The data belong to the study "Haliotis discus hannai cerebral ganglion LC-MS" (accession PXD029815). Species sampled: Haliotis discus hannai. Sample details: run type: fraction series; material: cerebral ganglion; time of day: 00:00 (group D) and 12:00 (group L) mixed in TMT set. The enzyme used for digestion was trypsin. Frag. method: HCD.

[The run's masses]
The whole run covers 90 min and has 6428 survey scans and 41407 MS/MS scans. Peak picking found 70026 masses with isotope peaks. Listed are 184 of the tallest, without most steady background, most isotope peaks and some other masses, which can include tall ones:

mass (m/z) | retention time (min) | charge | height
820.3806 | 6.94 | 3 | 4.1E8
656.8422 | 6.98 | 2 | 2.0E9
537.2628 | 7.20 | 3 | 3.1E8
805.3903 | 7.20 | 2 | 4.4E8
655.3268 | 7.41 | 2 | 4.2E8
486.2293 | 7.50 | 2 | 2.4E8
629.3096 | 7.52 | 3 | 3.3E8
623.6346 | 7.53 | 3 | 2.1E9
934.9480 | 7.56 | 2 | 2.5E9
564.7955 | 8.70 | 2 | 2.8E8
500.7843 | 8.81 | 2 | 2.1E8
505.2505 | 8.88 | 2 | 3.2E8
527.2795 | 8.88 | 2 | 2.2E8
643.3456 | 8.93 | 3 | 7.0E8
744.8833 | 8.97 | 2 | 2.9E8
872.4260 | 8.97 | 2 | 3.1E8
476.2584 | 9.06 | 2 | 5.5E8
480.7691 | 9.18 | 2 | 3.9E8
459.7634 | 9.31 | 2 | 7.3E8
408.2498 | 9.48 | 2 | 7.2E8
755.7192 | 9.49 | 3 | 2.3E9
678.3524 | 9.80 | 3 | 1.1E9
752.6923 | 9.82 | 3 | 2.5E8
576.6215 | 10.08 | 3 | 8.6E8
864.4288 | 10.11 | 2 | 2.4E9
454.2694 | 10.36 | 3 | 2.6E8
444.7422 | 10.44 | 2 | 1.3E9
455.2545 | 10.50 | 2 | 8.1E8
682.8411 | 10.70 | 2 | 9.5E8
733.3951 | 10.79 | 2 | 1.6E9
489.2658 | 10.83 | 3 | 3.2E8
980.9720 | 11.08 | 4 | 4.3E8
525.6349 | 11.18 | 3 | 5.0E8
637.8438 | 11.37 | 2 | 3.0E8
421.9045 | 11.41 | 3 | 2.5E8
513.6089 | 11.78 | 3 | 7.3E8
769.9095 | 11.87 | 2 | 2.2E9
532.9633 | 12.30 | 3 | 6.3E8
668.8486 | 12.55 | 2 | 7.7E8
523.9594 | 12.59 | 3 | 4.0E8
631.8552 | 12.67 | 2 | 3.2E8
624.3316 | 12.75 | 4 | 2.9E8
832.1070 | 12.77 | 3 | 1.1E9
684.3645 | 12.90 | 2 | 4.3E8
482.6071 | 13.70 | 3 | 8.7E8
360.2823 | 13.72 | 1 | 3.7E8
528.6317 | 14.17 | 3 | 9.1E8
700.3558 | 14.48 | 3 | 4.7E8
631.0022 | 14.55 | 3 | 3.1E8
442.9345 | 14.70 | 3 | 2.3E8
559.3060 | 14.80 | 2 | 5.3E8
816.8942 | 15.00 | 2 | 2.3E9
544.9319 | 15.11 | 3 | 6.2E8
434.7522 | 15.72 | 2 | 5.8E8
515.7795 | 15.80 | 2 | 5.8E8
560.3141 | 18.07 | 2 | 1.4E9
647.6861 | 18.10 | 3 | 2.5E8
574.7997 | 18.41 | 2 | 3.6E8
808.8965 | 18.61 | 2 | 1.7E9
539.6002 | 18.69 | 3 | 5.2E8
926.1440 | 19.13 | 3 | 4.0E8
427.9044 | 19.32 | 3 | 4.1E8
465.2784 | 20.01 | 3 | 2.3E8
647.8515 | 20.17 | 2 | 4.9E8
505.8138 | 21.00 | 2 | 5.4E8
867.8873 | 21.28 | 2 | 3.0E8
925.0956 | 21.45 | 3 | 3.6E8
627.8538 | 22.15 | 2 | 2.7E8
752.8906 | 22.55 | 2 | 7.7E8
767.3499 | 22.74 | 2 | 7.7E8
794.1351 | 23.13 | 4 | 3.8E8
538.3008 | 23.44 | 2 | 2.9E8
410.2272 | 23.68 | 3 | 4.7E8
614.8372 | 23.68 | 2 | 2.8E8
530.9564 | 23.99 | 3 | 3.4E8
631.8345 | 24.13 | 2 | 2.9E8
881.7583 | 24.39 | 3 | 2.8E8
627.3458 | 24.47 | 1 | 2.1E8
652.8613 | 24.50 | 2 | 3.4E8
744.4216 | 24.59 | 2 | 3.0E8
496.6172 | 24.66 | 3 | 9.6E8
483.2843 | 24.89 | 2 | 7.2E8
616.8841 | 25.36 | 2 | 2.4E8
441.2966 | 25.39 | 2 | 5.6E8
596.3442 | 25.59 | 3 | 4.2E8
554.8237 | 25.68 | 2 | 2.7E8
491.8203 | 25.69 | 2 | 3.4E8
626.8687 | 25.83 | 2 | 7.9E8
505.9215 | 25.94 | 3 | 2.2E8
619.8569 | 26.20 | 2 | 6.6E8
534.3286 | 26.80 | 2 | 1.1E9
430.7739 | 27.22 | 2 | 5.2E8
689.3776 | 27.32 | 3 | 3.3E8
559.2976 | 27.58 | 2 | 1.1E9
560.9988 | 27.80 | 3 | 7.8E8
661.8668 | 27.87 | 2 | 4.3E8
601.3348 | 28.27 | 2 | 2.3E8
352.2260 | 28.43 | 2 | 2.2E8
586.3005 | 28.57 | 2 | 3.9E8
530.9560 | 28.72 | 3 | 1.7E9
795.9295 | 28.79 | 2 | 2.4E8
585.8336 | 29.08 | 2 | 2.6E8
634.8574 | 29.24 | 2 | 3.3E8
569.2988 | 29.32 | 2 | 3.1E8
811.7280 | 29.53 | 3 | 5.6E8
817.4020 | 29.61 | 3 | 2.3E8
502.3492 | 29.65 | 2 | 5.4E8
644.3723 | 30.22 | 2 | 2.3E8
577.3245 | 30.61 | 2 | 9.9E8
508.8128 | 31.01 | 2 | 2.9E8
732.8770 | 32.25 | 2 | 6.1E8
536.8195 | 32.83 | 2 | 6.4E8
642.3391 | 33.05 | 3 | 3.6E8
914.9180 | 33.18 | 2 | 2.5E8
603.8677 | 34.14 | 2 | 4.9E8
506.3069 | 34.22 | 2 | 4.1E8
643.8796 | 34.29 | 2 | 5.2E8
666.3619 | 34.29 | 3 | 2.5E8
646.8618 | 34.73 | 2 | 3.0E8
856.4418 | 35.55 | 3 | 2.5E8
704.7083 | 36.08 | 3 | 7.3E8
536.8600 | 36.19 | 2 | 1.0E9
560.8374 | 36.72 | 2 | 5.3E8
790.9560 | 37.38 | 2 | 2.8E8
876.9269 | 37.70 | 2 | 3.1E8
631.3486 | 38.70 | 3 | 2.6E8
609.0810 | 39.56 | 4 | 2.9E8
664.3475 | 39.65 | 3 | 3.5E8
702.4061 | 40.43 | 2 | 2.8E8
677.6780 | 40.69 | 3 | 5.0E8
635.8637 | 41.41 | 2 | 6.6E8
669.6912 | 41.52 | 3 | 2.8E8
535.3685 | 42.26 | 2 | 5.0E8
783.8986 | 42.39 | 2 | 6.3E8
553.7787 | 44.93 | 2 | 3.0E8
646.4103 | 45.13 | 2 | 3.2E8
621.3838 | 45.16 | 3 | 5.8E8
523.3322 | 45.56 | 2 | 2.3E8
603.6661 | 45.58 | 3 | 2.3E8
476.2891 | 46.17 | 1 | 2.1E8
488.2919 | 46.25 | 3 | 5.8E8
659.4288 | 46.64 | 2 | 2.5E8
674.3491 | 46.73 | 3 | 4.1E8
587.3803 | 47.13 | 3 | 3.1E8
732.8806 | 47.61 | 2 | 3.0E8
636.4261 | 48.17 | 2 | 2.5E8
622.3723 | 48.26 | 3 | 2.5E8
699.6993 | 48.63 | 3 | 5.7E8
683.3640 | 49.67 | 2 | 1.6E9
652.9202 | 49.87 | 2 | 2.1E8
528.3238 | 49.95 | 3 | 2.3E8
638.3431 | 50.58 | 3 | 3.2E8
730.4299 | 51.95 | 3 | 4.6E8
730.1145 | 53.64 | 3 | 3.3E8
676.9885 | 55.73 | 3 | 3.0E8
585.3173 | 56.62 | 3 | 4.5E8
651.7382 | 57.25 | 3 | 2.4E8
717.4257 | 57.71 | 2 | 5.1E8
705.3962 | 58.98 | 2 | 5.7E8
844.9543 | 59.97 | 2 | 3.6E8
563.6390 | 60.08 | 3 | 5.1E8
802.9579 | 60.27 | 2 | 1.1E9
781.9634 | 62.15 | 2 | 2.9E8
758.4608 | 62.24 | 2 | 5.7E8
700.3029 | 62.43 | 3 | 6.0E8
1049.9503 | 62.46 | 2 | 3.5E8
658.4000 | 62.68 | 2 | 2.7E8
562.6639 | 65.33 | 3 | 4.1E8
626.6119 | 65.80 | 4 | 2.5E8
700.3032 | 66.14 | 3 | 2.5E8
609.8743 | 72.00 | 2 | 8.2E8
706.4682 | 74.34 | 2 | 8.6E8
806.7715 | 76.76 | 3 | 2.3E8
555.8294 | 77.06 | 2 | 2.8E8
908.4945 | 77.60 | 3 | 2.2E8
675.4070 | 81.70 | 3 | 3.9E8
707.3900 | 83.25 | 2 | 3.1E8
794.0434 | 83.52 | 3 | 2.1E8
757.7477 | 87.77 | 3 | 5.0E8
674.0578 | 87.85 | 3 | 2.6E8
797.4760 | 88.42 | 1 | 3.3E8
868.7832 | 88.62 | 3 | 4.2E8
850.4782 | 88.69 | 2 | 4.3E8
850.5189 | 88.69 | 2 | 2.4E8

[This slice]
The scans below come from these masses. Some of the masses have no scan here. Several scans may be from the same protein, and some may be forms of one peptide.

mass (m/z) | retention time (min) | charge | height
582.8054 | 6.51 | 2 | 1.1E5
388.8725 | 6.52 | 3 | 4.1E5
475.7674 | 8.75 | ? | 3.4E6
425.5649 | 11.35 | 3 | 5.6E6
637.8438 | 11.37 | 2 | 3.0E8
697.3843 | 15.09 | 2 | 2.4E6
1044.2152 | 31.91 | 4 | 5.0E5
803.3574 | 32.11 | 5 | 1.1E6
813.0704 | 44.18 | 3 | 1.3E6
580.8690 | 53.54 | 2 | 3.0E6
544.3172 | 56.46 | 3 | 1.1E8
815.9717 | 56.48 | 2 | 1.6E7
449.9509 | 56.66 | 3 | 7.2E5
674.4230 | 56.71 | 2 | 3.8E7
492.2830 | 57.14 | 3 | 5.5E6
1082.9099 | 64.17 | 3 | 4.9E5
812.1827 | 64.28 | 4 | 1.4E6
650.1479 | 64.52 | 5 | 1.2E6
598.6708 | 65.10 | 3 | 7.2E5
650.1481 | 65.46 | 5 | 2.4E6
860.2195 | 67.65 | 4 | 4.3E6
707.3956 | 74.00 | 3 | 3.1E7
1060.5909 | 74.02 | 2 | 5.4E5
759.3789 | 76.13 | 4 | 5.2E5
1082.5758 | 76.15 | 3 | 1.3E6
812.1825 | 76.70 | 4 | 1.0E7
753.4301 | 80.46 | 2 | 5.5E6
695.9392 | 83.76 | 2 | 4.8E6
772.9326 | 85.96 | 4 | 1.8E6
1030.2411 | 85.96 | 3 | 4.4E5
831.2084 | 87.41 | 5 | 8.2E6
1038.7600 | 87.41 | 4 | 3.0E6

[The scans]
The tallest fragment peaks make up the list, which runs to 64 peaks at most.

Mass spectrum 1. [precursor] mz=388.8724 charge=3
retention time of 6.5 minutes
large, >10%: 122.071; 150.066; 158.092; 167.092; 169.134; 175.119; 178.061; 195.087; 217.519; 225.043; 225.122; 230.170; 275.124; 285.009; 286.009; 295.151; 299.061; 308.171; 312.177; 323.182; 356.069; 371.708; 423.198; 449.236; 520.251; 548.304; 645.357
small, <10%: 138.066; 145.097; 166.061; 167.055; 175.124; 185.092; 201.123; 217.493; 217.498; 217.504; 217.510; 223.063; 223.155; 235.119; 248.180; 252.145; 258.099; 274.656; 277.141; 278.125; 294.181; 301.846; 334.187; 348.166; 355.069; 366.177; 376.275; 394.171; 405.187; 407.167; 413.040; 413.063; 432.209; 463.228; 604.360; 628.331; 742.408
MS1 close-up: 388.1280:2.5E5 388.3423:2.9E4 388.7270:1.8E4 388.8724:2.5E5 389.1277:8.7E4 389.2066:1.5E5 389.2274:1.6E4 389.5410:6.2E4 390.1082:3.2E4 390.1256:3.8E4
Proposed sequence: GHIDPPVHHR, probability 99%
From: Hemocyanin type 1 (A0A7R6RYX0, Haliotis discus)
Ion assignments: y1-NH3 at 158.092; a2 at 167.092; y1 at 175.119; b2 at 195.087; y3++ at 225.122; y4++ at 274.656; HH internal at 275.124; PPV internal at 294.181; y2-NH3 at 295.151; b3 at 308.171; y2 at 312.177; y5++ at 323.182; PVH internal at 334.187; HID internal at 366.177; y6++ at 371.708; b4-H2O at 405.187; b4 at 423.198; y3-NH3 at 432.209; y3 at 449.236; HIDP internal at 463.228; b5 at 520.251; y4 at 548.304; y5-NH3 at 628.331; y5 at 645.357; y6 at 742.408

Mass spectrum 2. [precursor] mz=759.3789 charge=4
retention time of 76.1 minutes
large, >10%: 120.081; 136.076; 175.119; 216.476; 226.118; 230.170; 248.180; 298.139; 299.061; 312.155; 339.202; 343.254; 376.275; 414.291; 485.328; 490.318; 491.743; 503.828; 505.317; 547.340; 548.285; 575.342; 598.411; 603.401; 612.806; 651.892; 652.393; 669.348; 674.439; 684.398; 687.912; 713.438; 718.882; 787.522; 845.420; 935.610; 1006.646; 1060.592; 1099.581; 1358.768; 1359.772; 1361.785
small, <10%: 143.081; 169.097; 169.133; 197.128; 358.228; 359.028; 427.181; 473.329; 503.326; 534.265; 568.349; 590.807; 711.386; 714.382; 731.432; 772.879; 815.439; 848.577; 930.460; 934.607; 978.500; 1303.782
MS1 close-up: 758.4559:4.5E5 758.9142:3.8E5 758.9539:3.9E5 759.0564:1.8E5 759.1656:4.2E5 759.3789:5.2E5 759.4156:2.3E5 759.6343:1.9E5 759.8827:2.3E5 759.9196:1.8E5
Proposed sequence: [TMT6plex]-ALALDVDGDYEVTFDIHDMHGNK[TMT6plex] isolated at M+1, probability 98%
From: Hemocyanin type 1 (A0A7R6RYX0, Haliotis discus)
Ion assignments: imm. F at 120.081; imm. Y at 136.076; whole tag at 230.170; y1 at 376.275; b2 at 414.291; b3 at 485.328; y2 at 490.318; y7++ at 534.265; y3 at 547.340; y8++ at 590.807; b4 at 598.411; y4 at 684.398; b5 at 713.438; y5 at 815.439; y6 at 930.460; b9 at 1099.581

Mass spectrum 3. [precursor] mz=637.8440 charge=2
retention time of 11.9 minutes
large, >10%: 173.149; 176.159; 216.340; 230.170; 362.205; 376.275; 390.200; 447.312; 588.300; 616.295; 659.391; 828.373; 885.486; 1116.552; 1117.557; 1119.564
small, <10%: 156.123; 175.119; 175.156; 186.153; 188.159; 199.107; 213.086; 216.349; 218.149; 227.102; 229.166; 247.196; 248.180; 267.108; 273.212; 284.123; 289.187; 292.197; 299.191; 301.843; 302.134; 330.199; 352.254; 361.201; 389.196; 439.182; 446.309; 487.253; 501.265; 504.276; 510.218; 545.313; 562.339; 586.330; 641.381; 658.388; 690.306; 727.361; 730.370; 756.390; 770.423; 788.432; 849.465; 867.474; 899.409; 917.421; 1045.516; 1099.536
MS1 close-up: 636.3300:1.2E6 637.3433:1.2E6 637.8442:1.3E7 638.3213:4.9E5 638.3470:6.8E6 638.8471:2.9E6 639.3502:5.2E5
Proposed sequence: [TMT6plex]-C[Carbamidomethyl]PEPDAK[TMT6plex], probability 90%
From: Hemocyanin type 1 (A0A7R6RYX0, Haliotis discus)
Ion assignments: PE-CO internal at 199.107; PD internal at 213.086; PE internal at 227.102; whole tag at 230.170; PDA internal at 284.123; y4++ at 330.199; a1 at 362.205; y1 at 376.275; b1 at 390.200; PEPD internal at 439.182; y2 at 447.312; b2 at 487.253; PEPDA internal at 510.218; y3-NH3 at 545.313; y3 at 562.339; a3 at 588.300; b3 at 616.295; y4-H2O at 641.381; y4 at 659.391; y5-H2O at 770.423; y5 at 788.432; b5 at 828.373; y6-H2O at 867.474; y6 at 885.486; b6 at 899.409

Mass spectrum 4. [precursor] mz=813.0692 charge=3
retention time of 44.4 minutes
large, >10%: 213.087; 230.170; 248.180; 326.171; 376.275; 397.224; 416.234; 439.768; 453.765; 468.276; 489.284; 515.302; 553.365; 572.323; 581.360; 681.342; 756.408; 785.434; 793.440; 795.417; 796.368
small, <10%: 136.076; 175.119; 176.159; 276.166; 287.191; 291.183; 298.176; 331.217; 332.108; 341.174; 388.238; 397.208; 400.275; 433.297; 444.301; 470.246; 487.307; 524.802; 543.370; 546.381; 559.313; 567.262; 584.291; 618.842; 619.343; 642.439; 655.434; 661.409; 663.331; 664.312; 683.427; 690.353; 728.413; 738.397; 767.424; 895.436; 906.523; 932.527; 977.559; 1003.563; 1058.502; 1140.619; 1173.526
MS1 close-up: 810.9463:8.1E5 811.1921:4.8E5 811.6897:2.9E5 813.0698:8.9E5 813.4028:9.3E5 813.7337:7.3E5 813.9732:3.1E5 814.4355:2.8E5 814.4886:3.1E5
Proposed sequence: [TMT6plex]-THLPDLAASEDYVDPNGHTR, probability 99%
From: Hemocyanin type 1 (A0A7R6RYX0, Haliotis discus)
Ion assignments: imm. Y at 136.076; y1 at 175.119; PD internal at 213.087; whole tag at 230.170; y2 at 276.166; b3++ at 291.183; LPD internal at 326.171; b1 at 331.217; SED internal at 332.108; y6++ at 341.174; PDLA internal at 397.208; b5++ at 397.224; b6++ at 453.765; b2 at 468.276; y4 at 470.246; b7++ at 489.284; b8++ at 524.802; a3 at 553.365; b9-H2O++ at 559.313; y5-NH3 at 567.262; b3 at 581.360; y5 at 584.291; y6-H2O at 663.331; y6-NH3 at 664.312; y6 at 681.342; b11++ at 690.353; b5 at 793.440; y7 at 796.368; y8 at 895.436; b6 at 906.523; b7 at 977.559; y9 at 1058.502; y10 at 1173.526

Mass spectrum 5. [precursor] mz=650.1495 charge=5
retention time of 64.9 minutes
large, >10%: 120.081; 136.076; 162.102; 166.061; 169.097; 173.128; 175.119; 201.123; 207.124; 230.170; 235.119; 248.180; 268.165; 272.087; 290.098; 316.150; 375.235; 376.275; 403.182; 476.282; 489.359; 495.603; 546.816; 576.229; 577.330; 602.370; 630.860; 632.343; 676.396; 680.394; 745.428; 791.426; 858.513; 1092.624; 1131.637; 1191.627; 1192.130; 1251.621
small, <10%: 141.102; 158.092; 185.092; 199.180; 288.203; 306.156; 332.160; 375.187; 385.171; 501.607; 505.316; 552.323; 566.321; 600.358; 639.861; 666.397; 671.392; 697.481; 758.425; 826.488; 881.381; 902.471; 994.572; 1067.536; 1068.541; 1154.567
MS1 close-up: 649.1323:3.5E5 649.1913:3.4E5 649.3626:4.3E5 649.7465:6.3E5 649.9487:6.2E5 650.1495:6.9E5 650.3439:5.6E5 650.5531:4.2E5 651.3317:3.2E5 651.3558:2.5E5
Proposed sequence: [TMT6plex]-LSSDLIPHPAVISEPAHPSFEDVTTSLR isolated at M+2, probability 99%
From: Hemocyanin type 1 (A0A7R6RYX0, Haliotis discus)
Ion assignments: imm. F at 120.081; y1-NH3 at 158.092; y1 at 175.119; whole tag at 230.170; PAV internal at 268.165; SSD-H2O internal at 272.087; y2 at 288.203; SSD internal at 290.098; HPA internal at 306.156; SDL internal at 316.150; PSF internal at 332.160; y3 at 375.235; SEPA internal at 385.171; SSDL internal at 403.182; y4 at 476.282; b8++ at 546.816; PSFED internal at 576.229; y5 at 577.330; b10++ at 630.860; b4 at 632.343; b11-H2O++ at 671.392; y6 at 676.396; b11++ at 680.394; b5 at 745.428; y7 at 791.426; b6 at 858.513; y9 at 1067.536; y20-NH3++ at 1068.541; b8 at 1092.624; y10 at 1154.567; y11 at 1251.621

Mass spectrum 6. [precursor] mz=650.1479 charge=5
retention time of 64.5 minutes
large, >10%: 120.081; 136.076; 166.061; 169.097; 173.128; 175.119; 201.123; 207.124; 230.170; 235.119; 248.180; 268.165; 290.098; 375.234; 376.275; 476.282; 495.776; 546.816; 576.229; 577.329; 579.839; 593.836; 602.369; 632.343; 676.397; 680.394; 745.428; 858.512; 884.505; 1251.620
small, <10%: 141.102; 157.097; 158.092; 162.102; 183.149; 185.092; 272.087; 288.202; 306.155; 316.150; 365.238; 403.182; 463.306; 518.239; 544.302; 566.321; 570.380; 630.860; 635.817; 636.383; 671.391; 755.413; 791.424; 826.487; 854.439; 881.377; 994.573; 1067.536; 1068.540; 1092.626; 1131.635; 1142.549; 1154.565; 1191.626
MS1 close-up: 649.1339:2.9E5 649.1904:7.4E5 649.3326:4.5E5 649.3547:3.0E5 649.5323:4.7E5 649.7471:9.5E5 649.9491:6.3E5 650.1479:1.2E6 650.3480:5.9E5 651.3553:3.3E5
Proposed sequence: [TMT6plex]-LSSDLIPHPAVISEPAHPSFEDVTTSLR isolated at M+2, probability 99%
From: Hemocyanin type 1 (A0A7R6RYX0, Haliotis discus)
Ion assignments: imm. F at 120.081; y1-NH3 at 158.092; y1 at 175.119; whole tag at 230.170; PAV internal at 268.165; SSD-H2O internal at 272.087; y2 at 288.202; SSD internal at 290.098; HPA internal at 306.155; SDL internal at 316.150; y3 at 375.234; SSDL internal at 403.182; y4 at 476.282; b8++ at 546.816; PSFED internal at 576.229; y5 at 577.329; b10++ at 630.860; b4 at 632.343; b11-H2O++ at 671.391; y6 at 676.397; b11++ at 680.394; b5 at 745.428; y7 at 791.424; b6 at 858.512; y9 at 1067.536; y20-NH3++ at 1068.540; b8 at 1092.626; y10 at 1154.565; y11 at 1251.620

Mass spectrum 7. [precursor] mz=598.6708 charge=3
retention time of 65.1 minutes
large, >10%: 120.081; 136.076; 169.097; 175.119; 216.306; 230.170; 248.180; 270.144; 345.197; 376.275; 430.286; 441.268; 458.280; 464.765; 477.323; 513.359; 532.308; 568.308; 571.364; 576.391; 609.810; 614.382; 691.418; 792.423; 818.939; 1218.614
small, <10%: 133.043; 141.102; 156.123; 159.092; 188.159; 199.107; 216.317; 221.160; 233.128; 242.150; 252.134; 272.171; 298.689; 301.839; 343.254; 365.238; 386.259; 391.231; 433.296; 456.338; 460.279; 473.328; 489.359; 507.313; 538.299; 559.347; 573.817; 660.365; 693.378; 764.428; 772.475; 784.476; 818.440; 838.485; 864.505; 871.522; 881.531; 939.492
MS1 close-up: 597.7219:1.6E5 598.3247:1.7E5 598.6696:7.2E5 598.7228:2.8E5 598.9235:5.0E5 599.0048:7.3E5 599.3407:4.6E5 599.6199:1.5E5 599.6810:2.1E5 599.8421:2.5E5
Proposed sequence: [TMT6plex]-YRPYFFDVTK[TMT6plex], probability 99%
From: Hemocyanin type 1 (A0A7R6RYX0, Haliotis discus)
Ion assignments: imm. F at 120.081; imm. Y at 136.076; whole tag at 230.170; a1 at 365.238; y1 at 376.275; y2 at 477.323; b2-NH3 at 532.308; y3 at 576.391; b7++ at 609.810; y4 at 691.418; b4-NH3 at 792.423; y5 at 838.485; b5-NH3 at 939.492; b7 at 1218.614

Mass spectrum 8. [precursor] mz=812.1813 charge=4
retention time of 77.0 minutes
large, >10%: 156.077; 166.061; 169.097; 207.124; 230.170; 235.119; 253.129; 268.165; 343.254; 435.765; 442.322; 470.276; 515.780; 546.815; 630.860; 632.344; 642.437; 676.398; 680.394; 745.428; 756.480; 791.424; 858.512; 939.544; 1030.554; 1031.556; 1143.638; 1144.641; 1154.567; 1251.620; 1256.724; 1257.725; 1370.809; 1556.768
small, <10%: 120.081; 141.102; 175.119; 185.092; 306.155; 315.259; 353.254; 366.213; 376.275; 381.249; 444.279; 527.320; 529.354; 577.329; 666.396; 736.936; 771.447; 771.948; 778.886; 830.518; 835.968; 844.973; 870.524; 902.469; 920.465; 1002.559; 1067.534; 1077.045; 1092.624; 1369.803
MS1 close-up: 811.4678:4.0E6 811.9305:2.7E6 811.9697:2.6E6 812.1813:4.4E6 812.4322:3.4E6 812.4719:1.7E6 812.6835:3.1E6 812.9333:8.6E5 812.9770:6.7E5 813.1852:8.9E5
Proposed sequence: [TMT6plex]-LSSDLIPHPAVISEPAHPSFEDVTTSLR isolated at M+1, probability 99%
From: Hemocyanin type 1 (A0A7R6RYX0, Haliotis discus)
Ion assignments: imm. F at 120.081; PA-CO internal at 141.102; PA internal at 169.097; y1 at 175.119; PS internal at 185.092; PH-CO internal at 207.124; whole tag at 230.170; PH internal at 235.119; PAV internal at 268.165; HPA internal at 306.155; a1 at 315.259; b1 at 343.254; PAVI internal at 381.249; b8++ at 546.815; y5 at 577.329; b10++ at 630.860; b4 at 632.344; y6 at 676.398; b11++ at 680.394; b12++ at 736.936; b5 at 745.428; b13-H2O++ at 771.447; b13-H2O++ isotope at 771.948; y14++ at 778.886; y7 at 791.424; a6 at 830.518; b14-H2O++ at 835.968; b14++ at 844.973; b6 at 858.512; y8 at 920.465; y9 at 1067.534; y20++ at 1077.045; b8 at 1092.624; y10 at 1154.567; y11 at 1251.620; y14 at 1556.768

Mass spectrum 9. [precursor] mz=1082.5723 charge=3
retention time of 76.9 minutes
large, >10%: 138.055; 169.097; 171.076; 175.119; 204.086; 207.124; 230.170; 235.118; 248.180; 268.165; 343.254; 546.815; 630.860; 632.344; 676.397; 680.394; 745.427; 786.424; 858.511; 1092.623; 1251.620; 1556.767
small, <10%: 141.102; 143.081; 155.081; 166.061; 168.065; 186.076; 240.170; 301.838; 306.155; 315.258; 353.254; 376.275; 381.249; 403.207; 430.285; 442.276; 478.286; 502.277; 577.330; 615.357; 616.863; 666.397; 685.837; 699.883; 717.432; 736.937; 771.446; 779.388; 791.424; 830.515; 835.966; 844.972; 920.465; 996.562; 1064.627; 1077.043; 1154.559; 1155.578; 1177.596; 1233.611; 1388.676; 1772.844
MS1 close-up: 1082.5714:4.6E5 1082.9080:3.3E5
Proposed sequence: [TMT6plex]-LSSDLIPHPAVISEPAHPSFEDVTTSLR isolated at M+1, probability 99%
From: Hemocyanin type 1 (A0A7R6RYX0, Haliotis discus)
Ion assignments: PA-CO internal at 141.102; PA internal at 169.097; y1 at 175.119; PH-CO internal at 207.124; whole tag at 230.170; PH internal at 235.118; PAV internal at 268.165; HPA internal at 306.155; a1 at 315.258; b1 at 343.254; PAVI internal at 381.249; PHPA internal at 403.207; b2 at 430.285; PHPAV internal at 502.277; b8++ at 546.815; y5 at 577.330; PHPAVI internal at 615.357; b10++ at 630.860; b4 at 632.344; y6 at 676.397; b11++ at 680.394; y12-H2O++ at 685.837; a5 at 717.432; b12++ at 736.937; b5 at 745.427; b13-H2O++ at 771.446; y7 at 791.424; a6 at 830.515; b14-H2O++ at 835.966; b14++ at 844.972; b6 at 858.511; y8 at 920.465; a8 at 1064.627; y20++ at 1077.043; b8 at 1092.623; y10 at 1154.559; y11-H2O at 1233.611; y11 at 1251.620; y12 at 1388.676; y14 at 1556.767; y16 at 1772.844

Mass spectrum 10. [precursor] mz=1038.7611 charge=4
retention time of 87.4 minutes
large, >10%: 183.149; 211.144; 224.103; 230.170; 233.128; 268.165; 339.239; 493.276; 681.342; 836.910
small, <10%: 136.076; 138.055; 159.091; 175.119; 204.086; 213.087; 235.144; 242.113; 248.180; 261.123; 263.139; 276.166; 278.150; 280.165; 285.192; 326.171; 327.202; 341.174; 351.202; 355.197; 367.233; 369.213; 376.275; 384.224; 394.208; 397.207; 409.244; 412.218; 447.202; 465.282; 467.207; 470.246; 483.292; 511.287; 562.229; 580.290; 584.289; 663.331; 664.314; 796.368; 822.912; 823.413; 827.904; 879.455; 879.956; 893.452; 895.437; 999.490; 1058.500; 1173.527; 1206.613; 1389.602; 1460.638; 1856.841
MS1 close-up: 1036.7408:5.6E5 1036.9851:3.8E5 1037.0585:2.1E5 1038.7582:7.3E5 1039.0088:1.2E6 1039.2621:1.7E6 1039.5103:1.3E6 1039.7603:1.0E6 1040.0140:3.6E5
Against scan 4, this peptide measures about 1714.83 Da heavier. Recurring here: scan 4's y4, y5, y6, y6++, y7, y8, y9 and y10.
Proposed sequence: GSPIGVPYWDWTK[TMT6plex]PMTHLPDLAASEDYVDPNGHTR, probability 90%
From: Hemocyanin type 1 (A0A7R6RYX0, Haliotis discus)
Ion assignments: imm. Y at 136.076; imm. W at 159.091; y1 at 175.119; PI-CO internal at 183.149; PI internal at 211.144; PD internal at 213.087; b3-H2O at 224.103; whole tag at 230.170; PY-CO internal at 233.128; YV-CO internal at 235.144; b3 at 242.113; PY internal at 261.123; YV internal at 263.139; PIG internal at 268.165; y2 at 276.166; LPD internal at 326.171; a4 at 327.202; y6++ at 341.174; b4 at 355.197; PIGV internal at 367.233; a5 at 384.224; b5-H2O at 394.208; PDLA internal at 397.207; b5 at 412.218; PYW internal at 447.202; PMTH internal at 467.207; y4 at 470.246; a6 at 483.292; b6-H2O at 493.276; b6 at 511.287; PYWD internal at 562.229; PMTHL internal at 580.290; y5 at 584.289; y6-H2O at 663.331; y6-NH3 at 664.314; y6 at 681.342; y7 at 796.368; y8 at 895.437; y9 at 1058.500; y10 at 1173.527; y12 at 1389.602; y13 at 1460.638; y17 at 1856.841

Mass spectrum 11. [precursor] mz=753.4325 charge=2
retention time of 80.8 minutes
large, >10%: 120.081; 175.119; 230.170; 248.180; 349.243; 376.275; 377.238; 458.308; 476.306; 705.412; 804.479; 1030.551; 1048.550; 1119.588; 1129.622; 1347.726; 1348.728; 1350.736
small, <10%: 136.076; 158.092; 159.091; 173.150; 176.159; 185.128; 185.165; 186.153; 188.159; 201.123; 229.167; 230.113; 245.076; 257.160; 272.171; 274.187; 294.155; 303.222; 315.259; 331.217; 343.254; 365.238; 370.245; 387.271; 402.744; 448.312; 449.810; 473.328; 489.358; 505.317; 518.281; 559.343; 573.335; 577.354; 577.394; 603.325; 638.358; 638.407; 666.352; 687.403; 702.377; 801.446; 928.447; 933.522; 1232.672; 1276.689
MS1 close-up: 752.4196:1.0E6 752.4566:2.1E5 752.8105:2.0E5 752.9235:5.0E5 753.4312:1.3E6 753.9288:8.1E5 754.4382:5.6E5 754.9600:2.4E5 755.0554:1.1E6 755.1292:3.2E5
Proposed sequence: [TMT6plex]-FVTQVEDALVR, probability 99%
From: Hemocyanin type 1 (A0A7R6RYX0, Haliotis discus)
Ion assignments: imm. F at 120.081; y1-NH3 at 158.092; y1 at 175.119; AL internal at 185.128; VT internal at 201.123; TQ internal at 230.113; whole tag at 230.170; ED internal at 245.076; y2-NH3 at 257.160; y2 at 274.187; a1 at 349.243; y3-NH3 at 370.245; b1 at 377.238; y3 at 387.271; a2 at 448.312; y4 at 458.308; b2 at 476.306; b3-H2O at 559.343; y5 at 573.335; b3 at 577.354; b4-H2O at 687.403; y6 at 702.377; b4 at 705.412; y7 at 801.446; b5 at 804.479; b6 at 933.522; y9 at 1030.551; b7 at 1048.550; b8 at 1119.588; y10 at 1129.622; b9 at 1232.672

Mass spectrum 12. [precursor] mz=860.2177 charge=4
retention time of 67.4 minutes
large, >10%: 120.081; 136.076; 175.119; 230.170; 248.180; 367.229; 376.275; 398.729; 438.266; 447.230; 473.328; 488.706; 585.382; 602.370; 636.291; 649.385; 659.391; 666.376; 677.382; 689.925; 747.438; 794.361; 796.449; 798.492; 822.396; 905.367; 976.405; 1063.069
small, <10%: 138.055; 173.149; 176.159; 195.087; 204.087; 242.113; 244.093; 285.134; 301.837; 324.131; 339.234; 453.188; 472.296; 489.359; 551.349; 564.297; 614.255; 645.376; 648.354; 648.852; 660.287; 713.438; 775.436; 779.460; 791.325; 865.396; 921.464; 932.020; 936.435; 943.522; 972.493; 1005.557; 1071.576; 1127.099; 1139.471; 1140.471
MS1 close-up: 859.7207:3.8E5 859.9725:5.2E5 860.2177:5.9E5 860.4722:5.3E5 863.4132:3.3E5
Proposed sequence: [TMT6plex]-HALDLLEK[TMT6plex]DPSAGGFN[Deamidated]QLGAFHGEPK[TMT6plex] isolated at M+1, probability 85% / anything else, probability 15%
From: Hemocyanin type 1 (A0A7R6RYX0, Haliotis discus)
Ion assignments: imm. F at 120.081; HG internal at 195.087; whole tag at 230.170; N[Deamidated]Q internal at 244.093; FH internal at 285.134; HGE internal at 324.131; a1 at 339.234; b1 at 367.229; y1 at 376.275; y5++ at 398.729; b2 at 438.266; y2 at 473.328; b3 at 551.349; y3 at 602.370; y4 at 659.391; b4 at 666.376; b8++ at 689.925; b9++ at 747.438; b5 at 779.460; y5 at 796.449; b14++ at 932.020; y6 at 943.522; y17++ at 972.493; b15++ at 1005.557; b16++ at 1063.069; y8 at 1071.576; b17++ at 1127.099

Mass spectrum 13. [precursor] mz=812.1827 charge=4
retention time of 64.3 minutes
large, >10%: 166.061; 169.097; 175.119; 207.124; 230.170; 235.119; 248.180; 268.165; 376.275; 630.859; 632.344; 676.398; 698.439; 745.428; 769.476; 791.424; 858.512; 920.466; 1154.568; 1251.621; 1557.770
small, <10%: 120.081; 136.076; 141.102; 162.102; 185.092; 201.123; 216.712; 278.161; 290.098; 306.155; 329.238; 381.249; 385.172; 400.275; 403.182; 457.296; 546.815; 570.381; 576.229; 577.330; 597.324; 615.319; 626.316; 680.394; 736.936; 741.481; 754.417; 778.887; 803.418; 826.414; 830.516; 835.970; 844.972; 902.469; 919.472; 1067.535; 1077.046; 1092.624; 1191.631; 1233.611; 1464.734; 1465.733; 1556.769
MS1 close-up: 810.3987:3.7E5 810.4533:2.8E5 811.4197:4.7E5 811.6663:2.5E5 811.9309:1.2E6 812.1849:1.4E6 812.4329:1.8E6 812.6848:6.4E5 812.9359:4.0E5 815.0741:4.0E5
Proposed sequence: [TMT6plex]-LSSDLIPHPAVISEPAHPSFEDVTTSLR isolated at M+1, probability 99%
From: Hemocyanin type 1 (A0A7R6RYX0, Haliotis discus)
Ion assignments: imm. F at 120.081; y1 at 175.119; whole tag at 230.170; PAV internal at 268.165; SSD internal at 290.098; HPA internal at 306.155; PAVI internal at 381.249; SEPA internal at 385.172; SSDL internal at 403.182; b8++ at 546.815; PSFED internal at 576.229; y5 at 577.330; PAVISE internal at 597.324; y11++ at 626.316; b10++ at 630.859; b4 at 632.344; y6 at 676.398; b11++ at 680.394; b12++ at 736.936; b5 at 745.428; y14++ at 778.887; y7 at 791.424; a6 at 830.516; b14-H2O++ at 835.970; b14++ at 844.972; b6 at 858.512; y8 at 920.466; y9 at 1067.535; y20++ at 1077.046; b8 at 1092.624; y10 at 1154.568; y11-H2O at 1233.611; y11 at 1251.621; y14 at 1556.769; y14 isotope at 1557.770

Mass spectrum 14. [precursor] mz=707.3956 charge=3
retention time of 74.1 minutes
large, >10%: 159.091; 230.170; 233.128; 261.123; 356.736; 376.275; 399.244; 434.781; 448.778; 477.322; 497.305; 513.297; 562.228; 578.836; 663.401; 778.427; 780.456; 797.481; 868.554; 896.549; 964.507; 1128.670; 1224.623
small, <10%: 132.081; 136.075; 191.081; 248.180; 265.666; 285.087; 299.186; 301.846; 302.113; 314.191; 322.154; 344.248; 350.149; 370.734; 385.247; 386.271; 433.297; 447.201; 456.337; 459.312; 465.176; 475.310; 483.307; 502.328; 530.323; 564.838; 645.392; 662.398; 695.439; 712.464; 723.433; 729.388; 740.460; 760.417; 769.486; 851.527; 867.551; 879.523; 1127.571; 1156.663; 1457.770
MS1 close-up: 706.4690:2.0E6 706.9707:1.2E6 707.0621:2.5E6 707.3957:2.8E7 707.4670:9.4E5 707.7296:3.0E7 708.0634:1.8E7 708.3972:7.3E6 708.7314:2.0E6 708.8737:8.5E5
Proposed sequence: [TMT6plex]-RGSPIGVPYWDWTK[TMT6plex], probability 99%
From: Hemocyanin type 1 (A0A7R6RYX0, Haliotis discus)
Ion assignments: imm. Y at 136.075; imm. W at 159.091; whole tag at 230.170; PY-CO internal at 233.128; PY internal at 261.123; b3++ at 265.666; WD internal at 302.113; b4++ at 314.191; YW-CO internal at 322.154; YW internal at 350.149; b5++ at 370.734; y1 at 376.275; b1 at 386.271; b6++ at 399.244; PYW internal at 447.201; b7++ at 448.778; y2-H2O at 459.312; YWD internal at 465.176; y2 at 477.322; b8++ at 497.305; a3 at 502.328; b3-NH3 at 513.297; b3 at 530.323; PYWD internal at 562.228; b9++ at 578.836; y3-H2O at 645.392; y3 at 663.401; a5 at 712.464; b5-NH3 at 723.433; b11++ at 729.388; b5 at 740.460; y4-H2O at 760.417; a6 at 769.486; y4 at 778.427; b6-NH3 at 780.456; b6 at 797.481; a7 at 868.554; b7-NH3 at 879.523; b7 at 896.549; y5 at 964.507; y6 at 1127.571; a9 at 1128.670; b9 at 1156.663; y7 at 1224.623; b11 at 1457.770

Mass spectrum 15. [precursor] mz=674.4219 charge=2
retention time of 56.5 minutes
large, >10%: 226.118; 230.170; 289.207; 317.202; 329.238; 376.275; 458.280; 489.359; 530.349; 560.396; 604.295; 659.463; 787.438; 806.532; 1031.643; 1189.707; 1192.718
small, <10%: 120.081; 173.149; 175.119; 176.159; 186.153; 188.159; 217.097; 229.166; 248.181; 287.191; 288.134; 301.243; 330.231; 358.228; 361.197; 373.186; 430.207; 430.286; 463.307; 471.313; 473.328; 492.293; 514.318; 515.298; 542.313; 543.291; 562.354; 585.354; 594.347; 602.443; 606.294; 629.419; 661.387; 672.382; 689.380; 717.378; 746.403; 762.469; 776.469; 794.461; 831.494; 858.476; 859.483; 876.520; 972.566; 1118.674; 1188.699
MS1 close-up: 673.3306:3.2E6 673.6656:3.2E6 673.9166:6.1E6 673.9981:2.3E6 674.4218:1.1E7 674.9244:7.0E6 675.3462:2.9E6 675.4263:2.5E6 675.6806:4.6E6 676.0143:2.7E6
Proposed sequence: [TMT6plex]-VEITDALK[TMT6plex] isolated at M+1, probability 99%
From: Hemocyanin type 1 (A0A7R6RYX0, Haliotis discus)
Ion assignments: whole tag at 230.170; a1 at 301.243; b1 at 329.238; y1 at 376.275; a2 at 430.286; b2 at 458.280; y2 at 489.359; y3 at 560.396; y5 at 776.469; b5 at 787.438; b6 at 858.476; b6 isotope at 859.483

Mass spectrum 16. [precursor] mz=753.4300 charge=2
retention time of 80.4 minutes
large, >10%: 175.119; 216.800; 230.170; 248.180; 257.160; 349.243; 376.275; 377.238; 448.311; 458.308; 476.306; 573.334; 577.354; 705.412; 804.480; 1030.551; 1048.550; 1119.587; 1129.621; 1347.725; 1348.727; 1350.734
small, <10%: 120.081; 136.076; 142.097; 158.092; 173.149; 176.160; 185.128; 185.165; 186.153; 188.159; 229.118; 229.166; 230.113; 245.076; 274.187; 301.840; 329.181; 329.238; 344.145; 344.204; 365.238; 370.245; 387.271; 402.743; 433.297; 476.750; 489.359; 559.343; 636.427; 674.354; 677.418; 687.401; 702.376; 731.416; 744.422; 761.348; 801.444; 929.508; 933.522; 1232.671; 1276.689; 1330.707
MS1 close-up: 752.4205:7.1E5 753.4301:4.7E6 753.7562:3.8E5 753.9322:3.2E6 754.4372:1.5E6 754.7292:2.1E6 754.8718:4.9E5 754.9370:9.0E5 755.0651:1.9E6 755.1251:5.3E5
Same precursor as scan 11 and at about the same time. The peaks in common include that scan's y2, y3, y4, y5, y6, y7, y9 and y10.
Proposed sequence: [TMT6plex]-FVTQVEDALVR, probability 99%
From: Hemocyanin type 1 (A0A7R6RYX0, Haliotis discus)
Ion assignments: imm. F at 120.081; y1-NH3 at 158.092; y1 at 175.119; AL internal at 185.128; VE internal at 229.118; TQ internal at 230.113; whole tag at 230.170; ED internal at 245.076; y2-NH3 at 257.160; y2 at 274.187; VTQ internal at 329.181; VED internal at 344.145; a1 at 349.243; y3-NH3 at 370.245; b1 at 377.238; y3 at 387.271; a2 at 448.311; y4 at 458.308; b2 at 476.306; b3-H2O at 559.343; y5 at 573.334; b3 at 577.354; a4 at 677.418; b4-H2O at 687.401; y6 at 702.376; b4 at 705.412; precursor-H2O++ at 744.422; y7 at 801.444; b5 at 804.480; y8 at 929.508; b6 at 933.522; y9 at 1030.551; b7 at 1048.550; b8 at 1119.587; y10 at 1129.621; b9 at 1232.671

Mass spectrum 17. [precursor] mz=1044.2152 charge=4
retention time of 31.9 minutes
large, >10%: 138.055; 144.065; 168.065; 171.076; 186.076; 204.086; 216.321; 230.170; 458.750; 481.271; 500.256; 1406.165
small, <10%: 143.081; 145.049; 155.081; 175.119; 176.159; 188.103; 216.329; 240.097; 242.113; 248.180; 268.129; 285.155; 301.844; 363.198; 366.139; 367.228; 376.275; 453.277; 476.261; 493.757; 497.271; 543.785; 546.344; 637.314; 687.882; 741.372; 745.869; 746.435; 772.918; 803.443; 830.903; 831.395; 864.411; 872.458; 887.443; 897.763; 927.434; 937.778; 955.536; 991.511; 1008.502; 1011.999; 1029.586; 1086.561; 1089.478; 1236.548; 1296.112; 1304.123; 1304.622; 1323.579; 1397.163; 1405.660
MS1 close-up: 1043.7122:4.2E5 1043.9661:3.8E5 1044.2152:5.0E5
Proposed sequence: [TMT6plex]-HNPFFNANISFEEGHHHTSR with an N-glycan of about 1566 Da, composition not settled, taking the precursor as the M+1 isotope peak, probability 90%
From: Hemocyanin type 1 (A0A7R6RYX0, Haliotis discus)
Ion assignments: HexNAc fragment oxonium at 138.055; HexNAc fragment oxonium at 144.065; HexNAc-2H2O oxonium at 168.065; y1 at 175.119; HexNAc-H2O oxonium at 186.076; HexNAc oxonium at 204.086; whole tag at 230.170; y3 at 363.198; HexHexNAc oxonium at 366.139; b1 at 367.228; a2 at 453.277; b2 at 481.271; b6++ at 493.757; y4 at 500.256; y5 at 637.314; y7 at 831.395; b5 at 872.458; y9 at 1089.478; y10 at 1236.548; Y0++ at 1304.123; Y0++ isotope at 1304.622; y11 at 1323.579; Y1++ at 1405.660; Y1++ isotope at 1406.165

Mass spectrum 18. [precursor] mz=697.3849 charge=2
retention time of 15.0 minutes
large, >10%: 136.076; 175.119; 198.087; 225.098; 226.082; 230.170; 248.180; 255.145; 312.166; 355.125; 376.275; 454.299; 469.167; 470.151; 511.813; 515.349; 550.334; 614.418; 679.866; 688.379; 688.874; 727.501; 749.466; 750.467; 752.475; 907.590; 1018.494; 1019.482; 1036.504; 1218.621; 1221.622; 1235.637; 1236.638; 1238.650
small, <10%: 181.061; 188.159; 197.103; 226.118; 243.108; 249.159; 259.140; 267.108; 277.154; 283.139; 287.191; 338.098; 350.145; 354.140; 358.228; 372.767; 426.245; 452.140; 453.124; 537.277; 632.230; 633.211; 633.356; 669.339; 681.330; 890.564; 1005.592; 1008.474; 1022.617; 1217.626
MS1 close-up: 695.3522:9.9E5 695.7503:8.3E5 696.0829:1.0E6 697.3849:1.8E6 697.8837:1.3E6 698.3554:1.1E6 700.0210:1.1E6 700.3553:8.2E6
Proposed sequence: QNEDYIVRK[TMT6plex], probability 99%
From: Hemocyanin type 1 (A0A7R6RYX0, Haliotis discus)
Ion assignments: imm. Y at 136.076; b2-H2O at 225.098; b2-NH3 at 226.082; whole tag at 230.170; b2 at 243.108; YI-CO internal at 249.159; YI internal at 277.154; b3-H2O at 354.140; b3-NH3 at 355.125; y4++ at 372.767; y1 at 376.275; y5++ at 454.299; b4-H2O at 469.167; b4-NH3 at 470.151; y6++ at 511.813; y2-NH3 at 515.349; y3-NH3 at 614.418; b5-H2O at 632.230; b5-NH3 at 633.211; y8++ at 633.356; precursor-H2O++ at 688.379; precursor-NH3++ at 688.874; y4-NH3 at 727.501; y5-NH3 at 890.564; y5 at 907.590; y6-NH3 at 1005.592; b8 at 1018.494; y6 at 1022.617

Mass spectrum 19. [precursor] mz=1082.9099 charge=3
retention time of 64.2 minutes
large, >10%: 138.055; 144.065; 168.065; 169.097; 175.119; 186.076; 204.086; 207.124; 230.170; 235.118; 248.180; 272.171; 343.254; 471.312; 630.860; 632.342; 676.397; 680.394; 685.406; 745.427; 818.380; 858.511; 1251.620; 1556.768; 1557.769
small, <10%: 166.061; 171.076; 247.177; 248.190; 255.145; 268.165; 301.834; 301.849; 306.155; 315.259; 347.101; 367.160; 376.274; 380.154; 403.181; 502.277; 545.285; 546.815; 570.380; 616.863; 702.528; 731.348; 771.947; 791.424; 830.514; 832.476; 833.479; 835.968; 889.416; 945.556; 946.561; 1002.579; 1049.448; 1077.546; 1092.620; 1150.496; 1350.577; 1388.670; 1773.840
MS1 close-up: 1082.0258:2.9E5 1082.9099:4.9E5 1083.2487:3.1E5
Proposed sequence: [TMT6plex]-LSSDLIPHPAVISEPAHPSFEDVTTSLR isolated at M+2, probability 90%
From: Hemocyanin type 1 (A0A7R6RYX0, Haliotis discus)
Ion assignments: y1 at 175.119; whole tag at 230.170; PAV internal at 268.165; HPA internal at 306.155; a1 at 315.259; b1 at 343.254; SSDL internal at 403.181; PHPAV internal at 502.277; b8++ at 546.815; b10++ at 630.860; b4 at 632.342; y6 at 676.397; b11++ at 680.394; b5 at 745.427; y7 at 791.424; a6 at 830.514; b14-H2O++ at 835.968; b6 at 858.511; b8 at 1092.620; y11 at 1251.620; y12 at 1388.670; y14 at 1556.768; y14 isotope at 1557.769

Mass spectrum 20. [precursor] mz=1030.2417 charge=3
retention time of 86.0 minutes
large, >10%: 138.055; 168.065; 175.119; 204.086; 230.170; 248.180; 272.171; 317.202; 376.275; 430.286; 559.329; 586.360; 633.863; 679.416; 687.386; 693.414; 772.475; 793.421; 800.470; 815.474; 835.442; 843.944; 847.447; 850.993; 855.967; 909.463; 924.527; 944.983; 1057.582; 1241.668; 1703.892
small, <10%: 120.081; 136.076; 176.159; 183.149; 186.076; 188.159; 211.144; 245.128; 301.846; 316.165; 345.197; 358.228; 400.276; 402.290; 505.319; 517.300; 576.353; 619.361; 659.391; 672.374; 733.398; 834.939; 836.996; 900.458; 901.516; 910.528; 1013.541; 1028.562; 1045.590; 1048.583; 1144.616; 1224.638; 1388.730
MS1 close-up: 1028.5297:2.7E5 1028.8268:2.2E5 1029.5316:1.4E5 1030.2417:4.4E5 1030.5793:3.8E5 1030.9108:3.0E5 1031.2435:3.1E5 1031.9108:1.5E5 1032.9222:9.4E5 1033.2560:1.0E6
Proposed sequence: [TMT6plex]-SIEQLPMK[TMT6plex]PFAFPSPLNNNEK[TMT6plex], probability 99%
From: Hemocyanin type 1 (A0A7R6RYX0, Haliotis discus)
Ion assignments: imm. F at 120.081; LP-CO internal at 183.149; LP internal at 211.144; whole tag at 230.170; PF internal at 245.128; PFA internal at 316.165; b1 at 317.202; y1 at 376.275; a2 at 402.290; b2 at 430.286; y2 at 505.319; b3 at 559.329; PMK[TMT6plex] internal at 586.360; y3 at 619.361; a4 at 659.391; b4 at 687.386; b8++ at 693.414; y4 at 733.398; a5 at 772.475; b5 at 800.470; b10++ at 815.474; y13-NH3++ at 843.944; y5 at 847.447; b11++ at 850.993; PMK[TMT6plex]PFA internal at 901.516; b12++ at 924.527; b7 at 1028.562; y7 at 1057.582; y8 at 1144.616; y9-NH3 at 1224.638; y9 at 1241.668; y10 at 1388.730; y13 at 1703.892

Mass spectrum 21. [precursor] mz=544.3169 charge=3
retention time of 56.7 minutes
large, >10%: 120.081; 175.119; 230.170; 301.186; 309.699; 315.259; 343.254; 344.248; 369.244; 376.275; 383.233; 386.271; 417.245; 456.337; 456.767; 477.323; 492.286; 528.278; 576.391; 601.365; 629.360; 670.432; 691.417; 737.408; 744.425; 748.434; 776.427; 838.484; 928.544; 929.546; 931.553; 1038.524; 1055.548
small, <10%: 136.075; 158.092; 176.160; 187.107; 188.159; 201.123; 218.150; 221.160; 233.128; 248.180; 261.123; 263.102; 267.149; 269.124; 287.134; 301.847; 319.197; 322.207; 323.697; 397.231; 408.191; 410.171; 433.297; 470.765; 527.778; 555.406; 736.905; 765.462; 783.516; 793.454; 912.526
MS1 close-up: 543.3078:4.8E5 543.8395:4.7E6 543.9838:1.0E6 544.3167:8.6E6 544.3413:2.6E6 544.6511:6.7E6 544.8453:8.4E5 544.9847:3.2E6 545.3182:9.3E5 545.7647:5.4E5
Compared with scan 7, this peptide measures about 163.06 Da lighter. Shared peaks include that scan's y1, y2, y3, y4 and y5. Shifted by that mass, divided by the ion's charge: scan 7's b7 to 1055.548 (b6 here), b7++ to 528.278 (b6++ here).
Proposed sequence: [TMT6plex]-RPYFFDVTK[TMT6plex], probability 99%
From: Hemocyanin type 1 (A0A7R6RYX0, Haliotis discus)
Ion assignments: imm. F at 120.081; imm. Y at 136.075; VT internal at 201.123; whole tag at 230.170; PY-CO internal at 233.128; PY internal at 261.123; FD internal at 263.102; b3++ at 323.697; y1 at 376.275; b1 at 386.271; b4++ at 397.231; PYF internal at 408.191; FFD internal at 410.171; b5++ at 470.765; y2 at 477.323; b6++ at 528.278; y3 at 576.391; b3-NH3 at 629.360; y4 at 691.417; a4 at 765.462; b4-NH3 at 776.427; b4 at 793.454; y5 at 838.484; b6-NH3 at 1038.524; b6 at 1055.548

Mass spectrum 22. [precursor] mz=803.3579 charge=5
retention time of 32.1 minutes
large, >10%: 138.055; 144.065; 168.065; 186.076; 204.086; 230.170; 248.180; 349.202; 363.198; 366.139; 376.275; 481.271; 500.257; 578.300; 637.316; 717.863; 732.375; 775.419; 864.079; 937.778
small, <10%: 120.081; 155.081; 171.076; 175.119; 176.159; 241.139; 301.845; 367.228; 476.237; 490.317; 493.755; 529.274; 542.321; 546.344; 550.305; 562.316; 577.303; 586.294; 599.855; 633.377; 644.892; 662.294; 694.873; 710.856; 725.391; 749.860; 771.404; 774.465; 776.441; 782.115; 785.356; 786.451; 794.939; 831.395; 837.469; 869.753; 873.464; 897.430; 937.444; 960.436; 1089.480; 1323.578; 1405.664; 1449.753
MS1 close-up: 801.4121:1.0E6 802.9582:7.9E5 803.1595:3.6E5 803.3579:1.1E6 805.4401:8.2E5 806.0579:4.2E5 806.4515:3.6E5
Proposed sequence: [TMT6plex]-HNPFFNANISFEEGHHHTSR with an N-glycan of about 1404 Da, composition not settled, taking the precursor as the M+2 isotope peak, probability 90%
From: Hemocyanin type 1 (A0A7R6RYX0, Haliotis discus)
Ion assignments: imm. F at 120.081; HexNAc fragment oxonium at 138.055; HexNAc fragment oxonium at 144.065; HexNAc-2H2O oxonium at 168.065; y1 at 175.119; HexNAc-H2O oxonium at 186.076; HexNAc oxonium at 204.086; whole tag at 230.170; b2++ at 241.139; y3 at 363.198; HexHexNAc oxonium at 366.139; b1 at 367.228; b2 at 481.271; b6++ at 493.755; y4 at 500.257; b7++ at 529.274; b8++ at 586.294; y5 at 637.316; y11++ at 662.294; b4 at 725.391; y7 at 831.395; Y0+++ at 869.753; Y1+++ at 937.444; y8 at 960.436; y9 at 1089.480; y11 at 1323.578; Y1++ at 1405.664

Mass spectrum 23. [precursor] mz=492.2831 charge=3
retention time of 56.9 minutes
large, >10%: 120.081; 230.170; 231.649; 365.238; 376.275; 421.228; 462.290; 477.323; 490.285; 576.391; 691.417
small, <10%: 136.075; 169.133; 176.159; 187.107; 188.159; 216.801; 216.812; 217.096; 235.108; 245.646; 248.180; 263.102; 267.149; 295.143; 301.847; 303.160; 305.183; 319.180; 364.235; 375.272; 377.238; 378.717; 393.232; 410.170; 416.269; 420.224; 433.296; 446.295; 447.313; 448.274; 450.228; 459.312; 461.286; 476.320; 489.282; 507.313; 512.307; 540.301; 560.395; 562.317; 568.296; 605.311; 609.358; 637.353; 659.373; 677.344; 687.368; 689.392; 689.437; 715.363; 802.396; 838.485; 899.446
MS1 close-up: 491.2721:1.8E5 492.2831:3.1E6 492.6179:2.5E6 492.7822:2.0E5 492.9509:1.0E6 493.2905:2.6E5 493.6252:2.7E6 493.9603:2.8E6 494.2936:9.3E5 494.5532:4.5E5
Relative to scan 21, the neutral mass is about 156.10 Da lighter. Recurring here: that scan's y1, y2, y3, y4 and y5. Moved by the same mass: that scan's b4 to 637.353 (b3 here), b6 to 899.446 (b5 here).
Proposed sequence: [TMT6plex]-PYFFDVTK[TMT6plex], probability 99%
From: Hemocyanin type 1 (A0A7R6RYX0, Haliotis discus)
Ion assignments: imm. F at 120.081; imm. Y at 136.075; whole tag at 230.170; FD-CO internal at 235.108; FD internal at 263.102; FF-CO internal at 267.149; FF internal at 295.143; y1 at 376.275; FFD internal at 410.170; y2-H2O at 459.312; a2 at 462.290; y2 at 477.323; b2 at 490.285; y3 at 576.391; a3 at 609.358; b3 at 637.353; y4 at 691.417; y5 at 838.485; b5 at 899.446

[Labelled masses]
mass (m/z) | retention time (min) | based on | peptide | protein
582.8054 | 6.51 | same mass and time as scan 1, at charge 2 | GHIDPPVHHR | Hemocyanin type 1 (A0A7R6RYX0)
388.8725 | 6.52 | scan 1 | GHIDPPVHHR | Hemocyanin type 1 (A0A7R6RYX0)
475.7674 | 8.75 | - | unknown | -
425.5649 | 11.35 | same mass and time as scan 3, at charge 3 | [TMT6plex]-C[Carbamidomethyl]PEPDAK[TMT6plex] | Hemocyanin type 1 (A0A7R6RYX0)
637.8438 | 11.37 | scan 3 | [TMT6plex]-C[Carbamidomethyl]PEPDAK[TMT6plex] | Hemocyanin type 1 (A0A7R6RYX0)
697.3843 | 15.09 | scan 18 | QNEDYIVRK[TMT6plex] | Hemocyanin type 1 (A0A7R6RYX0)
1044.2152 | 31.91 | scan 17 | [TMT6plex]-HNPFFNANISFEEGHHHTSR, glycosylated (about 1566 Da of glycan, composition uncertain), taking the precursor as the M+1 isotope peak | Hemocyanin type 1 (A0A7R6RYX0)
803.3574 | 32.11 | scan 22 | [TMT6plex]-HNPFFNANISFEEGHHHTSR carrying about 1404 Da of N-glycan of unsettled composition, taking the precursor as the M+2 isotope peak | Hemocyanin type 1 (A0A7R6RYX0)
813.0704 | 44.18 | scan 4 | [TMT6plex]-THLPDLAASEDYVDPNGHTR | Hemocyanin type 1 (A0A7R6RYX0)
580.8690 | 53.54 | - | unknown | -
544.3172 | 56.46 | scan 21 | [TMT6plex]-RPYFFDVTK[TMT6plex] | Hemocyanin type 1 (A0A7R6RYX0)
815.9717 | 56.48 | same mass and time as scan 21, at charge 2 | [TMT6plex]-RPYFFDVTK[TMT6plex] | Hemocyanin type 1 (A0A7R6RYX0)
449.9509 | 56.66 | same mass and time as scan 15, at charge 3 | [TMT6plex]-VEITDALK[TMT6plex] isolated at M+1 | Hemocyanin type 1 (A0A7R6RYX0)
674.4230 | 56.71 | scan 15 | [TMT6plex]-VEITDALK[TMT6plex] isolated at M+1 | Hemocyanin type 1 (A0A7R6RYX0)
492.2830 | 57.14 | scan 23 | [TMT6plex]-PYFFDVTK[TMT6plex] | Hemocyanin type 1 (A0A7R6RYX0)
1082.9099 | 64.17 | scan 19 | [TMT6plex]-LSSDLIPHPAVISEPAHPSFEDVTTSLR isolated at M+2 | Hemocyanin type 1 (A0A7R6RYX0)
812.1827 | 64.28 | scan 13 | [TMT6plex]-LSSDLIPHPAVISEPAHPSFEDVTTSLR isolated at M+1 | Hemocyanin type 1 (A0A7R6RYX0)
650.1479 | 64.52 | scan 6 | [TMT6plex]-LSSDLIPHPAVISEPAHPSFEDVTTSLR isolated at M+2 | Hemocyanin type 1 (A0A7R6RYX0)
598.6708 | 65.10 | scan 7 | [TMT6plex]-YRPYFFDVTK[TMT6plex] | Hemocyanin type 1 (A0A7R6RYX0)
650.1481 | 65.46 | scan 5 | [TMT6plex]-LSSDLIPHPAVISEPAHPSFEDVTTSLR isolated at M+2 | Hemocyanin type 1 (A0A7R6RYX0)
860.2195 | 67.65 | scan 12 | [TMT6plex]-HALDLLEK[TMT6plex]DPSAGGFN[Deamidated]QLGAFHGEPK[TMT6plex] isolated at M+1 | Hemocyanin type 1 (A0A7R6RYX0)
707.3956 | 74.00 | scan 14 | [TMT6plex]-RGSPIGVPYWDWTK[TMT6plex] | Hemocyanin type 1 (A0A7R6RYX0)
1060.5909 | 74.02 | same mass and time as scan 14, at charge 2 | [TMT6plex]-RGSPIGVPYWDWTK[TMT6plex] | Hemocyanin type 1 (A0A7R6RYX0)
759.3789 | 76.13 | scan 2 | [TMT6plex]-ALALDVDGDYEVTFDIHDMHGNK[TMT6plex] isolated at M+1 | Hemocyanin type 1 (A0A7R6RYX0)
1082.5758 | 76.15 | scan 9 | [TMT6plex]-LSSDLIPHPAVISEPAHPSFEDVTTSLR isolated at M+1 | Hemocyanin type 1 (A0A7R6RYX0)
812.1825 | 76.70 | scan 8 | [TMT6plex]-LSSDLIPHPAVISEPAHPSFEDVTTSLR isolated at M+1 | Hemocyanin type 1 (A0A7R6RYX0)
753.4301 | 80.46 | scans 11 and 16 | [TMT6plex]-FVTQVEDALVR | Hemocyanin type 1 (A0A7R6RYX0)
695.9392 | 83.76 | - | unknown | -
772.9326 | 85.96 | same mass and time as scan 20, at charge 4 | [TMT6plex]-SIEQLPMK[TMT6plex]PFAFPSPLNNNEK[TMT6plex] | Hemocyanin type 1 (A0A7R6RYX0)
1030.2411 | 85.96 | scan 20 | [TMT6plex]-SIEQLPMK[TMT6plex]PFAFPSPLNNNEK[TMT6plex] | Hemocyanin type 1 (A0A7R6RYX0)
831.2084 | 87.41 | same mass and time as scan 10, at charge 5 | GSPIGVPYWDWTK[TMT6plex]PMTHLPDLAASEDYVDPNGHTR | Hemocyanin type 1 (A0A7R6RYX0)
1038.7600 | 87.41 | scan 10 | GSPIGVPYWDWTK[TMT6plex]PMTHLPDLAASEDYVDPNGHTR | Hemocyanin type 1 (A0A7R6RYX0)

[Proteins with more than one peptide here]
- Scans 1, 2, 3, 4, 5, 6, 7, 8, 9, 10, 11, 12, 13, 14, 15, 16, 17, 18, 19, 20, 21, 22 and 23: 16 peptides of Hemocyanin type 1 (A0A7R6RYX0, Haliotis discus). These scans cover residues 372-381, 425-443, 485-491, 511-577, 678-698, 796-854 and 872-897 of its 3420 residues.